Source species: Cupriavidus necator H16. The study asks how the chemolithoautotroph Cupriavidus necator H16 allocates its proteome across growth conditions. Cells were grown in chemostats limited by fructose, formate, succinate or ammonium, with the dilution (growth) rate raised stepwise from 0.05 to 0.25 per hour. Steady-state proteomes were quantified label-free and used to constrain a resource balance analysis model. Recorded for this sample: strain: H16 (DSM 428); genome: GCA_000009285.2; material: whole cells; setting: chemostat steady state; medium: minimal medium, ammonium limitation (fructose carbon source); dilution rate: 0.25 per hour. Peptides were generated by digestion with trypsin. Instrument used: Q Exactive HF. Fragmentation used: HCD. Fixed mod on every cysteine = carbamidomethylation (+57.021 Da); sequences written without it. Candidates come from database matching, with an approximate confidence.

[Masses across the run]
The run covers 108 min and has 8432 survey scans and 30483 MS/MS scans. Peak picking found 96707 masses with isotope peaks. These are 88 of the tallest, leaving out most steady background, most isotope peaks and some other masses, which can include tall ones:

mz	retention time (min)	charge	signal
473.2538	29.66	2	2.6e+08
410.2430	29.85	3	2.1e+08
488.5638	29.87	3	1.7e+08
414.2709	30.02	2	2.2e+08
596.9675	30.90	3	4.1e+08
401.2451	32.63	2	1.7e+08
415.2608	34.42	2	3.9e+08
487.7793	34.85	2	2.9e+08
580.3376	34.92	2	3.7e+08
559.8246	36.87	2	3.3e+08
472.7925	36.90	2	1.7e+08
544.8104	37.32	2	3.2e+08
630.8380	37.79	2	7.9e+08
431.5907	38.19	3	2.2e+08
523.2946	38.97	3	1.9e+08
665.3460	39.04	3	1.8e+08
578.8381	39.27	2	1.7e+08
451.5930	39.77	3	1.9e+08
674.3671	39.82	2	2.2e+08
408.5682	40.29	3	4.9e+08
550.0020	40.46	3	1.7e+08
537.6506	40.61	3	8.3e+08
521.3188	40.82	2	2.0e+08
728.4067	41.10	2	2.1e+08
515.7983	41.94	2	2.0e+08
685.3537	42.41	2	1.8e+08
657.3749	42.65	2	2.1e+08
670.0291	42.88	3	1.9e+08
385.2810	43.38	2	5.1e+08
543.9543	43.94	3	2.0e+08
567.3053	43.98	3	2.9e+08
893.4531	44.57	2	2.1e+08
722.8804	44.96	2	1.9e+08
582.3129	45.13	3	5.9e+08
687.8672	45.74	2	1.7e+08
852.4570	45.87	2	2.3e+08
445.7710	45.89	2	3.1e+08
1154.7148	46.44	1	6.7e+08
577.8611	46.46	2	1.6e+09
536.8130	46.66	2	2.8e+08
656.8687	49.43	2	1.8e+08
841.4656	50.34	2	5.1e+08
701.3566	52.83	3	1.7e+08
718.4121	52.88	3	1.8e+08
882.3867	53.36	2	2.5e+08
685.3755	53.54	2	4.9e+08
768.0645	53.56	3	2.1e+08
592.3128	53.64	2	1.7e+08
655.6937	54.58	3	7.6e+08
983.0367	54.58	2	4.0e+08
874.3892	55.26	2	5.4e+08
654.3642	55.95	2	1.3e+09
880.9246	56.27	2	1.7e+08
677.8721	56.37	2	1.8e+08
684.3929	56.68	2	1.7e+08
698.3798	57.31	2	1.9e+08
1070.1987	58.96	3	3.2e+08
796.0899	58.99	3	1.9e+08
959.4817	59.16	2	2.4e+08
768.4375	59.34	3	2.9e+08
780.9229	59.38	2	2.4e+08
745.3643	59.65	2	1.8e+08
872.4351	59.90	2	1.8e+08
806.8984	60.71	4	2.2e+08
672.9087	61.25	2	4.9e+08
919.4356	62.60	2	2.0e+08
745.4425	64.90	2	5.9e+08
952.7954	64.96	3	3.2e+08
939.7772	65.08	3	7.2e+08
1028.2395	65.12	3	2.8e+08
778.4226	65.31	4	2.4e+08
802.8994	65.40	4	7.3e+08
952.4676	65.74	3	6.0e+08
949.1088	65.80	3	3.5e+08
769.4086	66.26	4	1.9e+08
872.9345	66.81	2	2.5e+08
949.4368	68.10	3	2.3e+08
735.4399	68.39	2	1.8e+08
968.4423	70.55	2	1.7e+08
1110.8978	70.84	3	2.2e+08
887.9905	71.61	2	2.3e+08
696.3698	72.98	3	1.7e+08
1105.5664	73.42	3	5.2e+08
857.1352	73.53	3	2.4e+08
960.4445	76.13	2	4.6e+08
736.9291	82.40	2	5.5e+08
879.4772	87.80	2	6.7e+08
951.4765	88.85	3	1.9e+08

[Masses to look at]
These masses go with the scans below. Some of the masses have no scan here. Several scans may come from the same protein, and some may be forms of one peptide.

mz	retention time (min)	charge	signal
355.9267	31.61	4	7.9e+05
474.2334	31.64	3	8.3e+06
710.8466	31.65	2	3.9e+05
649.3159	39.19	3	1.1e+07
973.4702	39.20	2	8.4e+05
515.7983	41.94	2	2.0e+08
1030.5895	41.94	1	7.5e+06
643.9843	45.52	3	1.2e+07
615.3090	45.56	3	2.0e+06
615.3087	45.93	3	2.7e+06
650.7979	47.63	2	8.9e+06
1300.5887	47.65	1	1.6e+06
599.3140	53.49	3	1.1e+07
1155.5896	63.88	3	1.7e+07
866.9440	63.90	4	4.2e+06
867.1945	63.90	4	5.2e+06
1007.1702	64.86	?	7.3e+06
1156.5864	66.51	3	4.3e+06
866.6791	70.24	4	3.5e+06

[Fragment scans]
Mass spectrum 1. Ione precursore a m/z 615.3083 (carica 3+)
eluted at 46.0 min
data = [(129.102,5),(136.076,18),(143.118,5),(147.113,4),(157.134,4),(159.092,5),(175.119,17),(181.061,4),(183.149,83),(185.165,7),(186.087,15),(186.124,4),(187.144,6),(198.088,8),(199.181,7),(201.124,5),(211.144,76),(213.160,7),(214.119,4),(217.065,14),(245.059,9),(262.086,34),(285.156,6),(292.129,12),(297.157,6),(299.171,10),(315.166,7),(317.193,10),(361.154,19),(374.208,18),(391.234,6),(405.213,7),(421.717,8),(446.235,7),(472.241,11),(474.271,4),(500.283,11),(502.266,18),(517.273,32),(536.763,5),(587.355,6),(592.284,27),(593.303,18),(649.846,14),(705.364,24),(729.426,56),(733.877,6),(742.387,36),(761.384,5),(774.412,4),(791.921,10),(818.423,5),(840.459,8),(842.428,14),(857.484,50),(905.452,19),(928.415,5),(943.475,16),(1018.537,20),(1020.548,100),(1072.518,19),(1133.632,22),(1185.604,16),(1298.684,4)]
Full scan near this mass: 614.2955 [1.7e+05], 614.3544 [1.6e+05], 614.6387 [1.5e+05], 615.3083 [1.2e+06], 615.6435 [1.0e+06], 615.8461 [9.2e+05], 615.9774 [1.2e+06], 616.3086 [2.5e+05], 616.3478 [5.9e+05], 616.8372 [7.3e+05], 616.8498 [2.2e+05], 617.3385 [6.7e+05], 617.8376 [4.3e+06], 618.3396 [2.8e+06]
Best match: M[+15.9949]NVGQILETHLGW[+31.9898]AAR (85%) / something unlisted (15%)
Peaks accounted for: 159.09 imm. W, 175.12 y1, 198.09 b2-64, 245.06 b2-17, 262.09 b2, 285.16 internal VGQ, 297.16 b3-64, 299.17 internal GQI, 317.19 y3, 361.15 b3, 421.72 y7(2+), 472.24 y8(2+), 536.76 y9(2+), 592.28 y5, 593.30 y10(2+), 649.85 y11(2+), 705.36 y6, 733.88 y13-17(2+), 742.39 y13(2+), 791.92 y14(2+), 842.43 y7, 943.48 y8, 1072.52 y9, 1185.60 y10, 1298.68 y11

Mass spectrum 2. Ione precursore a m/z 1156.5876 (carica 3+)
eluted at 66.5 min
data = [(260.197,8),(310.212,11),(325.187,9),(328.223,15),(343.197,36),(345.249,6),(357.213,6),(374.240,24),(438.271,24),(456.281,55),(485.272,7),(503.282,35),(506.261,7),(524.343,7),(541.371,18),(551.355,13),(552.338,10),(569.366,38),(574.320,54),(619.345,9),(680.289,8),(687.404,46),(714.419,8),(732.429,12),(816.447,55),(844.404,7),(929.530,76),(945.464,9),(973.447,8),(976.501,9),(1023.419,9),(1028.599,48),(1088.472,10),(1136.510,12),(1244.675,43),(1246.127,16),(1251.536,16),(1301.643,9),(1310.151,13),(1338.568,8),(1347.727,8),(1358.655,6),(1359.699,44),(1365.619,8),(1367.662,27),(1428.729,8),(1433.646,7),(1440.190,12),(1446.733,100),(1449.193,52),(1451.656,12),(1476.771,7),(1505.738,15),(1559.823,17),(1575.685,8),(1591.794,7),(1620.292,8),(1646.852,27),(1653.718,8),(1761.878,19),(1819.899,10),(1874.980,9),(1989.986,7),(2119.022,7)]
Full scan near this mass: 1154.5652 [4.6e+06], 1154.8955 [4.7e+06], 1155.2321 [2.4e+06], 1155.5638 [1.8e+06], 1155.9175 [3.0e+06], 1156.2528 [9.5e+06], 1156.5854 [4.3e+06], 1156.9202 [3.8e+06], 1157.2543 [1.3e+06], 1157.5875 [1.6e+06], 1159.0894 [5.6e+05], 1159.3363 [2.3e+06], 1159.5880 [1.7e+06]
Best match: LLTQIYN[+0.9840]ESGKVEDLDSLSDSEVLELAENLK as its M+2 isotope (90%)
Peaks accounted for: 260.20 y2, 310.21 b3-18, 325.19 internal LTQ-18, 328.22 b3, 343.20 internal LTQ, 357.21 y3-17, 374.24 y3, 438.27 b4-18, 456.28 b4, 485.27 y4-18, 503.28 y4, 506.26 internal TQIY, 541.37 a5, 551.36 b5-18, 552.34 b5-17, 569.37 b5, 574.32 y5, 687.40 y6, 714.42 b6-18, 732.43 b6, 816.45 y7, 929.53 y8, 976.50 b8, 1028.60 y9, 1244.68 y11, 1301.64 y24-17(2+), 1310.15 y24(2+), 1347.73 b12, 1358.66 y25-18(2+), 1359.70 y12, 1367.66 y25(2+), 1428.73 y13-18, 1440.19 y26-18(2+), 1446.73 y13, 1449.19 y26(2+), 1476.77 b13, 1505.74 y27(2+), 1559.82 y14, 1591.79 b14, 1620.29 y29(2+), 1646.85 y15, 1761.88 y16, 1819.90 b16, 1989.99 y18, 2119.02 y19

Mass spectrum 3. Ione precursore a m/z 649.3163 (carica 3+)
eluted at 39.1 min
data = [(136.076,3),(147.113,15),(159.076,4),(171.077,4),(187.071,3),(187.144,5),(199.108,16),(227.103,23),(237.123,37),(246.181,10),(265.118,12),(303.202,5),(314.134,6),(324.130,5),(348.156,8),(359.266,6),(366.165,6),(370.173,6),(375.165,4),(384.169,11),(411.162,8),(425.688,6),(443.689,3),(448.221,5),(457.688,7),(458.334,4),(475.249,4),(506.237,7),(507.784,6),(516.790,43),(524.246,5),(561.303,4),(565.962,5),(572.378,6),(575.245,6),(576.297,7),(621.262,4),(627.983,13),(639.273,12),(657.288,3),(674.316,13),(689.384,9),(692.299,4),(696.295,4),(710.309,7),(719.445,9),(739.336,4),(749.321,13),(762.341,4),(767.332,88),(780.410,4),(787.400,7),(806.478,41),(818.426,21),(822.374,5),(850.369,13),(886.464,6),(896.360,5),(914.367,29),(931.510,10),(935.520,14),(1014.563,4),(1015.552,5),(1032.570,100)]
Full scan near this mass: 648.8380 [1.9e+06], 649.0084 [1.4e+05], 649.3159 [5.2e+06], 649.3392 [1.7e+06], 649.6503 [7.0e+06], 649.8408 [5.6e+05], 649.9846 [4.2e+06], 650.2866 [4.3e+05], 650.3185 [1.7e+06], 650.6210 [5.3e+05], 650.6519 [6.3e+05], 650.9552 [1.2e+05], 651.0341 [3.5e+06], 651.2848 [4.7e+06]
Best match: GEHSIDAGM[+15.9949]PESFNVLVK (99%)
Peaks accounted for: 147.11 y1, 159.08 a2, 187.07 b2, 199.11 internal PE-28, 227.10 internal PE, 246.18 y2, 314.13 internal PES, 324.13 b3, 359.27 y3, 375.17 b8-18(2+), 384.17 b8(2+), 411.16 b4, 448.22 internal SFNV, 457.69 b9(2+), 458.33 y4, 506.24 b5-18, 507.78 y9-18(2+), 516.79 y9(2+), 524.25 b5, 572.38 y5, 575.25 internal PESFN, 621.26 b6-18, 627.98 precursor-64(3+), 639.27 b6, 674.32 internal PESFNV, 692.30 b7-18, 710.31 b7, 719.45 y6, 739.34 a8, 749.32 b8-18, 767.33 b8, 806.48 y7, 850.37 b9-64, 896.36 b9-18, 914.37 b9, 935.52 y8, 1014.56 y9-18, 1015.55 y9-17, 1032.57 y9

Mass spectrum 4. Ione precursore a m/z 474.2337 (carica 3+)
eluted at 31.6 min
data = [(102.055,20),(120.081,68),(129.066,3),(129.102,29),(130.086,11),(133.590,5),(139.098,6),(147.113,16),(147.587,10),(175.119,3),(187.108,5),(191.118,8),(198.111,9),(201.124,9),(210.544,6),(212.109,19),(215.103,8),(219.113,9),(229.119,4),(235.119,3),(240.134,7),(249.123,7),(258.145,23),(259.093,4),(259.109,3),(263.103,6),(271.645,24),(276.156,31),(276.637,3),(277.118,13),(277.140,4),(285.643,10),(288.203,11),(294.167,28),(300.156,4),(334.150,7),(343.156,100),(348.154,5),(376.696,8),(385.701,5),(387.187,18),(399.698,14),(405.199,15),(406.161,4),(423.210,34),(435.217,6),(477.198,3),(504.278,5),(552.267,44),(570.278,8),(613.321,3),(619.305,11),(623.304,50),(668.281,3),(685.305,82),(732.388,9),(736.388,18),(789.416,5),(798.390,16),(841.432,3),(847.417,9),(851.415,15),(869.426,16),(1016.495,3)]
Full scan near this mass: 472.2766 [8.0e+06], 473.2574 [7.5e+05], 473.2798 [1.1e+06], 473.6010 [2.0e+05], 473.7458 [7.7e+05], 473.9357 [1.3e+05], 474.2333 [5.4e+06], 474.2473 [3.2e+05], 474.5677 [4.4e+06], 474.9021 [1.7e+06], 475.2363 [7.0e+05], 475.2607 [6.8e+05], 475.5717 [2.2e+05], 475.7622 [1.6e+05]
Best match: RHEFDLAFEEK (99%)
Peaks accounted for: 102.06 imm. E, 120.08 imm. F, 129.10 y1-18, 130.09 y1-17, 147.11 y1, 147.59 b2(2+), 191.12 internal AF-28, 201.12 internal DL-28, 212.11 b3(2+), 219.11 internal AF, 229.12 internal DL, 249.12 internal EF-28, 258.15 y2-18, 259.09 internal EE, 259.11 internal EF-18, 263.10 internal FD, 276.16 y2, 276.64 y4(2+), 277.12 internal EF, 277.14 b2-17, 285.64 b4(2+), 294.17 b2, 300.16 internal DLA, 334.15 b5-18(2+), 343.16 b5(2+), 348.15 internal AFE, 387.19 y3-18, 399.70 b6(2+), 405.20 y3, 406.16 internal FEE, 423.21 b3, 435.22 b7(2+), 477.20 internal AFEE, 552.27 y4, 570.28 b4, 623.30 y5, 668.28 b5-17, 685.31 b5, 736.39 y6, 798.39 b6, 841.43 a7, 851.42 y7, 869.43 b7, 1016.50 b8

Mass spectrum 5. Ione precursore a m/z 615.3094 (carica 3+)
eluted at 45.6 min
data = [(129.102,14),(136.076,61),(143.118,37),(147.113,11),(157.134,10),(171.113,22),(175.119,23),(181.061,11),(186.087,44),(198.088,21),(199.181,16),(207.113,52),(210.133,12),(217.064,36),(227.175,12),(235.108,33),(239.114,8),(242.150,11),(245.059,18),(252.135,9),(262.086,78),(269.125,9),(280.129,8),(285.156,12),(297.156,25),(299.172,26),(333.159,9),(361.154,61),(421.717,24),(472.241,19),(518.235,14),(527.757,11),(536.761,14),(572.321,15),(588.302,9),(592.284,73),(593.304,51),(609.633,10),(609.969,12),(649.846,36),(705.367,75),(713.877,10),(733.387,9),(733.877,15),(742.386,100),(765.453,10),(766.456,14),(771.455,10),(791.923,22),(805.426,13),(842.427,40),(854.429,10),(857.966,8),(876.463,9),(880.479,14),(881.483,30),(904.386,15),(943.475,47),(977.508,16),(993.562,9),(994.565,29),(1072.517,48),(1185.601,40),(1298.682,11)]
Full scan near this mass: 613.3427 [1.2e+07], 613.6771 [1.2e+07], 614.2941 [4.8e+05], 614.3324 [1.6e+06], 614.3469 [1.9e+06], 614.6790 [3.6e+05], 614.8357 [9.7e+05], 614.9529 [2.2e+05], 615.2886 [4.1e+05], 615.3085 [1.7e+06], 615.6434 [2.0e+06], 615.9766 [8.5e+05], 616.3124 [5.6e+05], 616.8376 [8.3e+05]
The same precursor as scan 1 and at about the same time. Recurring here: that scan's y9, y9(2+), y10, y10(2+), y11, y11(2+), y13(2+) and y14(2+).
Best match: M[+15.9949]NVGQILETHLGW[+31.9898]AAR (85%) / something unlisted (15%)
Peaks accounted for: 143.12 internal LG-28, 171.11 internal LG, 175.12 y1, 186.09 internal GQ, 198.09 b2-64, 199.18 internal IL-28, 227.18 internal IL, 239.11 internal TH, 242.15 internal QI, 245.06 b2-17, 262.09 b2, 285.16 internal VGQ, 297.16 b3-64, 299.17 internal GQI, 333.16 a3, 361.15 b3, 421.72 y7(2+), 472.24 y8(2+), 518.24 y4-17, 527.76 y9-18(2+), 536.76 y9(2+), 592.28 y5, 593.30 y10(2+), 609.63 precursor-17(3+), 609.97 precursor-17(3+) iso1, 649.85 y11(2+), 705.37 y6, 713.88 y12(2+), 733.39 y13-18(2+), 733.88 y13-17(2+), 742.39 y13(2+), 791.92 y14(2+), 842.43 y7, 943.48 y8, 1072.52 y9, 1185.60 y10, 1298.68 y11

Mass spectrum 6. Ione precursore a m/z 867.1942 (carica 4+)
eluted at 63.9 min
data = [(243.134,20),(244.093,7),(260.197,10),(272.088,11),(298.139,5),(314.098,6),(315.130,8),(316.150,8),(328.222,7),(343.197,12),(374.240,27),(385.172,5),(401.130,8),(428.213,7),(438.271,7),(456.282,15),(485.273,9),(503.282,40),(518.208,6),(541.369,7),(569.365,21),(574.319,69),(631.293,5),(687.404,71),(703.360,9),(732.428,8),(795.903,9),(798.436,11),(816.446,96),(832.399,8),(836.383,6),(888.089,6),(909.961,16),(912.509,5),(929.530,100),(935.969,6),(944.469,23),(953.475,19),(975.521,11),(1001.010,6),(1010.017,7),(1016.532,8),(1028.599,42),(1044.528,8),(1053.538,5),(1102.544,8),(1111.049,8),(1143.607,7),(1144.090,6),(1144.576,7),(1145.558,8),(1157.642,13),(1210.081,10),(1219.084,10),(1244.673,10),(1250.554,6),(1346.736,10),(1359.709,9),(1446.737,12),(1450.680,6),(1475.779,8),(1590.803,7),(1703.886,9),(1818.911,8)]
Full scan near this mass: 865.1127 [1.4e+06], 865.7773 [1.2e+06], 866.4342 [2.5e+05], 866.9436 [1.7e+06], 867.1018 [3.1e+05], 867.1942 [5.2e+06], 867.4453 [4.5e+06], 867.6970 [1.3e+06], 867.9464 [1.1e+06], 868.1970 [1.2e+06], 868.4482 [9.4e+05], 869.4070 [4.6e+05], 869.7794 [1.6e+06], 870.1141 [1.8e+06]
Best match: LLTQIYNESGKVEDLDSLSDSEVLELAENLK as its M+1 isotope (99%)
Peaks accounted for: 243.13 internal LE, 244.09 internal NE, 260.20 y2, 298.14 internal LDS-18, 315.13 internal AEN, 316.15 internal LDS, 328.22 b3, 343.20 internal LTQ, 374.24 y3, 428.21 internal LAEN, 438.27 b4-18, 456.28 b4, 485.27 y4-18, 503.28 y4, 541.37 a5, 569.37 b5, 574.32 y5, 687.40 y6, 732.43 b6, 795.90 b14(2+), 798.44 y7-18, 816.45 y7, 909.96 b16(2+), 912.51 y8-17, 929.53 y8, 944.47 b17-18(2+), 953.48 b17(2+), 975.52 b8, 1001.01 b18-18(2+), 1010.02 b18(2+), 1028.60 y9, 1044.53 b9-18, 1053.54 b19(2+), 1102.54 b10-17, 1111.05 b20(2+), 1145.56 b21-18(2+), 1157.64 y10, 1210.08 b22-18(2+), 1219.08 b22(2+), 1244.67 y11, 1346.74 b12, 1359.71 y12, 1446.74 y13, 1475.78 b13, 1590.80 b14, 1703.89 b15, 1818.91 b16

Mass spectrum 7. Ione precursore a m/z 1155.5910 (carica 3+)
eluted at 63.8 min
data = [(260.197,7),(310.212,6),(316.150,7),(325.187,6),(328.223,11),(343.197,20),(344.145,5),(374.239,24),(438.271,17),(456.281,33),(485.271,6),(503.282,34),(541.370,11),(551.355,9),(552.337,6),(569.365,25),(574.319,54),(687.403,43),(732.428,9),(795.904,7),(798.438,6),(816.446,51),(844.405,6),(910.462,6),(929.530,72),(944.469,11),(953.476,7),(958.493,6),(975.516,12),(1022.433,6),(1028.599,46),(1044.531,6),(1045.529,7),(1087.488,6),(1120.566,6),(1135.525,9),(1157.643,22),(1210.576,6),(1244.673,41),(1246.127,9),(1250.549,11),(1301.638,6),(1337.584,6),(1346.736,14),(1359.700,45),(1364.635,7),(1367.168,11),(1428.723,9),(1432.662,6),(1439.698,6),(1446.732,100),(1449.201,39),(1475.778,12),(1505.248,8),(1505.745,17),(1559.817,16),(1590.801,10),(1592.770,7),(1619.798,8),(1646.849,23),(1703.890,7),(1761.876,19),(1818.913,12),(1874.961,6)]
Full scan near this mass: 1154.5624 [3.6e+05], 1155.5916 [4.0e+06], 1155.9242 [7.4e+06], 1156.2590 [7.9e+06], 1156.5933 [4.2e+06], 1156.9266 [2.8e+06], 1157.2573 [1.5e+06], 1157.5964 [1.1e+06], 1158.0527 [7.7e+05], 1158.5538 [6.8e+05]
Best match: LLTQIYNESGKVEDLDSLSDSEVLELAENLK (99%)
Peaks accounted for: 260.20 y2, 310.21 b3-18, 316.15 internal LDS, 325.19 internal LTQ-18, 328.22 b3, 343.20 internal LTQ, 344.15 internal VED, 374.24 y3, 438.27 b4-18, 456.28 b4, 485.27 y4-18, 503.28 y4, 541.37 a5, 551.36 b5-18, 552.34 b5-17, 569.37 b5, 574.32 y5, 687.40 y6, 732.43 b6, 795.90 b14(2+), 798.44 y7-18, 816.45 y7, 929.53 y8, 944.47 b17-18(2+), 953.48 b17(2+), 958.49 b8-17, 975.52 b8, 1028.60 y9, 1044.53 b9-18, 1045.53 b9-17, 1157.64 y10, 1210.58 b22-17(2+), 1244.67 y11, 1301.64 y24-17(2+), 1346.74 b12, 1359.70 y12, 1367.17 y25(2+), 1428.72 y13-18, 1439.70 y26-18(2+), 1446.73 y13, 1475.78 b13, 1505.25 y27(2+), 1505.75 y27(2+) iso1, 1559.82 y14, 1590.80 b14, 1619.80 y29(2+), 1646.85 y15, 1703.89 b15, 1761.88 y16, 1818.91 b16, 1874.96 y17

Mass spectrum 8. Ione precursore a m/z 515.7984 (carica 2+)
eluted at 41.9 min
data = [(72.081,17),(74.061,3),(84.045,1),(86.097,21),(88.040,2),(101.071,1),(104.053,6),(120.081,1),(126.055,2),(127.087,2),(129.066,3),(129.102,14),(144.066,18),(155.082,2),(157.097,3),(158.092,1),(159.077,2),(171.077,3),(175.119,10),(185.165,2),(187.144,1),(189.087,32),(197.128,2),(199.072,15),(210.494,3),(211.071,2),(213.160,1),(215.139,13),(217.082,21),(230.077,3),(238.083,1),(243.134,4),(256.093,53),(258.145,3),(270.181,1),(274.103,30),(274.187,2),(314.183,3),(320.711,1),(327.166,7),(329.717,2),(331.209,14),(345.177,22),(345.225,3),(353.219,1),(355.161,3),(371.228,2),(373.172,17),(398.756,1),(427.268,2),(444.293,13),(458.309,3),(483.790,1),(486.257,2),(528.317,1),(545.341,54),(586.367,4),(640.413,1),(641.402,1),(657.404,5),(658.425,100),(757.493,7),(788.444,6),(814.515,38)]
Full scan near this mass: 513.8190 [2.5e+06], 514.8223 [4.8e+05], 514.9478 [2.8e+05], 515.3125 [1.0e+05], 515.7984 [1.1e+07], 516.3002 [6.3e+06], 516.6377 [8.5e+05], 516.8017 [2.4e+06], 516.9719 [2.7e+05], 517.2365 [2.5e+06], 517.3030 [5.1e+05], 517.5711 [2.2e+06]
Best match: DTGVITLGVR (99%)
Peaks accounted for: 72.08 imm. V, 74.06 imm. T, 86.10 imm. L/I, 88.04 a1, 129.10 internal GV-28, 157.10 internal GV, 158.09 y1-17, 159.08 internal TG, 175.12 y1, 185.17 internal VI-28, 187.14 internal IT-28, 189.09 a2, 197.13 internal IT-18, 199.07 b2-18, 213.16 internal VI, 215.14 internal IT, 217.08 b2, 256.09 b3-18, 258.15 internal TGV, 270.18 internal GVI, 274.10 b3, 274.19 y2, 314.18 y3-17, 320.71 y6-18(2+), 329.72 y6(2+), 331.21 y3, 345.18 a4, 355.16 b4-18, 371.23 internal TGVI, 373.17 b4, 398.76 y8-18(2+), 427.27 y4-17, 444.29 y4, 486.26 b5, 528.32 y5-17, 545.34 y5, 640.41 y6-18, 641.40 y6-17, 658.43 y6, 757.49 y7, 814.52 y8

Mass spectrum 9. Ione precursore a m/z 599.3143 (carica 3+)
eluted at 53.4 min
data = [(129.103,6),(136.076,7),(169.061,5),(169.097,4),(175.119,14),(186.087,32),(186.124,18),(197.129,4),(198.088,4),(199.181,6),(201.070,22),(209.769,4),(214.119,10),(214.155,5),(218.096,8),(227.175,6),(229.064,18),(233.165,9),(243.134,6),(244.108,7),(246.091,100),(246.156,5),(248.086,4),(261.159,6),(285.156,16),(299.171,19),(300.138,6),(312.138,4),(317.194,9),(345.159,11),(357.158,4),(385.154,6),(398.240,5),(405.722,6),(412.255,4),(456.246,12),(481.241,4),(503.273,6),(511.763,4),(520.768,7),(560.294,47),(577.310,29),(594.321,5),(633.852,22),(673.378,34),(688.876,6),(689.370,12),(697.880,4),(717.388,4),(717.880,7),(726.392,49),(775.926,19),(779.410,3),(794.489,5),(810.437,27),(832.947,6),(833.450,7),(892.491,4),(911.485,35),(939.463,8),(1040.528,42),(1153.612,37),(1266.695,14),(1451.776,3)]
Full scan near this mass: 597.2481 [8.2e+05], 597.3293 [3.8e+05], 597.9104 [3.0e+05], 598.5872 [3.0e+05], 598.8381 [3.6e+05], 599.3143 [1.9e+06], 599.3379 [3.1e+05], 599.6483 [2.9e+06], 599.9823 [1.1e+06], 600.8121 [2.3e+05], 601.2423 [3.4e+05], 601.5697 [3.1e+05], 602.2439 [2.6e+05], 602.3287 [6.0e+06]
Best match: MNVGQILETHLGWAAR (99%)
Peaks accounted for: 175.12 y1, 186.09 internal GQ, 186.12 internal NV-28, 199.18 internal IL-28, 214.12 internal NV, 218.10 a2, 227.18 internal IL, 229.06 b2-17, 243.13 internal LE, 244.11 internal GW, 246.09 b2, 246.16 y2, 285.16 internal VGQ, 299.17 internal GQI, 317.19 y3, 345.16 b3, 385.15 b4-17, 398.24 internal VGQI, 405.72 y7(2+), 412.26 internal GQIL, 456.25 y8(2+), 481.24 internal LETH, 503.27 y4, 511.76 y9-18(2+), 520.77 y9(2+), 560.29 y5, 577.31 y10(2+), 633.85 y11(2+), 673.38 y6, 688.88 y12-18(2+), 689.37 y12-17(2+), 697.88 y12(2+), 717.39 y13-18(2+), 717.88 y13-17(2+), 726.39 y13(2+), 775.93 y14(2+), 810.44 y7, 832.95 y15(2+), 833.45 y15(2+) iso1, 911.49 y8, 1040.53 y9, 1153.61 y10, 1266.70 y11, 1451.78 y13

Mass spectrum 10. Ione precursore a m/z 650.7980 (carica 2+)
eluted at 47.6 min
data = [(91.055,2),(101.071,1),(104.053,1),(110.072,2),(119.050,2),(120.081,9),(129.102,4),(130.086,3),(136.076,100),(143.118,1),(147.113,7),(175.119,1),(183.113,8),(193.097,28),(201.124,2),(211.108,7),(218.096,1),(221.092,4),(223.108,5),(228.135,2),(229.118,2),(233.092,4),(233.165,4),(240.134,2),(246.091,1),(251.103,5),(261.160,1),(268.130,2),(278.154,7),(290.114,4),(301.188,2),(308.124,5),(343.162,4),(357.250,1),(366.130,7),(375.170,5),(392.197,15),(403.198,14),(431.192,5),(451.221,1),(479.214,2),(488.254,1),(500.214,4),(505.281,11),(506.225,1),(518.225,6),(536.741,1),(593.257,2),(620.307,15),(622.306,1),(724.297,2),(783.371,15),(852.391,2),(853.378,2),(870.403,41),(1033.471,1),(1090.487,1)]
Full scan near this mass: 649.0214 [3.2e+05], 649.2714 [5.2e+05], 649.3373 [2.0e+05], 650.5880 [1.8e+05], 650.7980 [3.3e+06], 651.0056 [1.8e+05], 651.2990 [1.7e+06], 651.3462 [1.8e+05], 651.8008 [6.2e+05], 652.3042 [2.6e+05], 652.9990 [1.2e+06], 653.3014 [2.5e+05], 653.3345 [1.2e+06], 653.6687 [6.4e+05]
Best match: [-17.0265]-QVGYSYDINMK (99%)
Peaks accounted for: 101.07 imm. Q, 104.05 imm. M, 129.10 y1-18, 130.09 y1-17, 136.08 imm. Y, 147.11 y1, 183.11 a2, 193.10 b2-18, 201.12 internal DI-28, 211.11 b2, 218.10 internal NM-28, 221.09 internal GY, 228.14 internal IN, 229.12 internal DI, 240.13 a3, 246.09 internal NM, 251.10 b3-17, 268.13 b3, 278.15 y2, 290.11 internal GYS-18, 308.12 internal GYS, 343.16 internal DIN, 366.13 internal SYD, 375.17 y3-17, 392.20 y3, 403.20 a4, 431.19 b4, 479.21 internal SYDI, 488.25 y4-17, 500.21 b5-18, 505.28 y4, 506.23 internal YDIN, 518.23 b5, 536.74 y9-18(2+), 620.31 y5, 783.37 y6, 852.39 y7-18, 853.38 y7-17, 870.40 y7, 1033.47 y8, 1090.49 y9

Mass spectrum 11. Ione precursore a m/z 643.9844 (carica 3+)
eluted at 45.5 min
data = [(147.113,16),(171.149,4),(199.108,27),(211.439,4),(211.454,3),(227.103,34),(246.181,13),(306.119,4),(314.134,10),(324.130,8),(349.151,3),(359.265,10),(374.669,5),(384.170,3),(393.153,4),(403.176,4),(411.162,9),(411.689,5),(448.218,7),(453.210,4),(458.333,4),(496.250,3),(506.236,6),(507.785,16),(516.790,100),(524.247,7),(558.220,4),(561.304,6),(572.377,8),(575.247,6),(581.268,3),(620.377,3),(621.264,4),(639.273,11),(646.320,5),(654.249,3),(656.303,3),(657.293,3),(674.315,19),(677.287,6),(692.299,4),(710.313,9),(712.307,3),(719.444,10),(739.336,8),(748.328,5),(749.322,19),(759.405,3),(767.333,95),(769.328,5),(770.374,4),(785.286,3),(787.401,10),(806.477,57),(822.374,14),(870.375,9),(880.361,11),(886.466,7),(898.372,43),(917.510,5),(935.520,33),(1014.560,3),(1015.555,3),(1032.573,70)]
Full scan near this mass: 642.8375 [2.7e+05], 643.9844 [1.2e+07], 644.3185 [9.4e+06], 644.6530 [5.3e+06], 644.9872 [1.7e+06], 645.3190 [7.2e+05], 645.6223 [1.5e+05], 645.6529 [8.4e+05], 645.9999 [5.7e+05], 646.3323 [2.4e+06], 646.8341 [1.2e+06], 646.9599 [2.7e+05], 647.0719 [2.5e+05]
Relative to scan 3, this peptide measures about 16.00 Da lighter. Shared peaks include scan 3's y3, y4, y5, y6, y7, y8, y9 and y9(2+). Moved by the same mass: that scan's b9 to 898.37.
Best match: GEHSIDAGMPESFNVLVK (99%)
Peaks accounted for: 147.11 y1, 199.11 internal PE-28, 227.10 internal PE, 246.18 y2, 306.12 b3-18, 314.13 internal PES, 324.13 b3, 349.15 internal SFN, 359.27 y3, 384.17 b8(2+), 393.15 b4-18, 411.16 b4, 448.22 internal SFNV, 453.21 internal HSID, 458.33 y4, 496.25 a5, 506.24 b5-18, 507.79 y9-18(2+), 516.79 y9(2+), 524.25 b5, 572.38 y5, 575.25 internal PESFN, 621.26 b6-18, 639.27 b6, 674.32 internal PESFNV, 692.30 b7-18, 710.31 b7, 719.44 y6, 739.34 a8, 749.32 b8-18, 767.33 b8, 806.48 y7, 870.38 a9, 880.36 b9-18, 898.37 b9, 917.51 y8-18, 935.52 y8, 1014.56 y9-18, 1015.56 y9-17, 1032.57 y9

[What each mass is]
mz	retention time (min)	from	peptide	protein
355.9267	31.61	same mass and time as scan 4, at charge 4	RHEFDLAFEEK	rpoB
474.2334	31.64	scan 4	RHEFDLAFEEK	rpoB
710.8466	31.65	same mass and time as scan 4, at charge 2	RHEFDLAFEEK	rpoB
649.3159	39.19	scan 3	GEHSIDAGM[+15.9949]PESFNVLVK	rpoB
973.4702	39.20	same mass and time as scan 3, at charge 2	GEHSIDAGM[+15.9949]PESFNVLVK	rpoB
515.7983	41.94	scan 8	DTGVITLGVR	ABC-type transporter, periplasmic component: PAAT family (Q0KEE9)
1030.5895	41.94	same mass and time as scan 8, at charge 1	DTGVITLGVR	ABC-type transporter, periplasmic component: PAAT family (Q0KEE9)
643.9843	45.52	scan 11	GEHSIDAGMPESFNVLVK	rpoB
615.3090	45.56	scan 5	M[+15.9949]NVGQILETHLGW[+31.9898]AAR	rpoB
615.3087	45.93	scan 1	M[+15.9949]NVGQILETHLGW[+31.9898]AAR	rpoB
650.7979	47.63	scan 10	[-17.0265]-QVGYSYDINMK	ABC-type transporter, periplasmic component: PAAT family (Q0KEE9)
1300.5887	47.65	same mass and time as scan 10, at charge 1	[-17.0265]-QVGYSYDINMK	ABC-type transporter, periplasmic component: PAAT family (Q0KEE9)
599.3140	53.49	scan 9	MNVGQILETHLGWAAR	rpoB
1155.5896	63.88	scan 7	LLTQIYNESGKVEDLDSLSDSEVLELAENLK	rpoB
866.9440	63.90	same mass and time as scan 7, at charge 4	LLTQIYNESGKVEDLDSLSDSEVLELAENLK	rpoB
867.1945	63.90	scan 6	LLTQIYNESGKVEDLDSLSDSEVLELAENLK as its M+1 isotope	rpoB
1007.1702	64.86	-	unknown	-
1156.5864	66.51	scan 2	LLTQIYN[+0.9840]ESGKVEDLDSLSDSEVLELAENLK as its M+2 isotope	rpoB
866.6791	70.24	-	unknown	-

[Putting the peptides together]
- Scans 1, 2, 3, 4, 5, 6, 7, 9 and 11: 4 peptides of DNA-directed RNA polymerase subunit beta (rpoB, Q0K606). These scans cover residues 1041-1051, 1126-1141, 1163-1193 and 1337-1354 of its 1368 residues.
- Scans 8 and 10: 2 peptides of ABC-type transporter, periplasmic component: PAAT family (H16_A0472, Q0KEE9). These scans cover residues 35-44 and 59-69 of its 299 residues.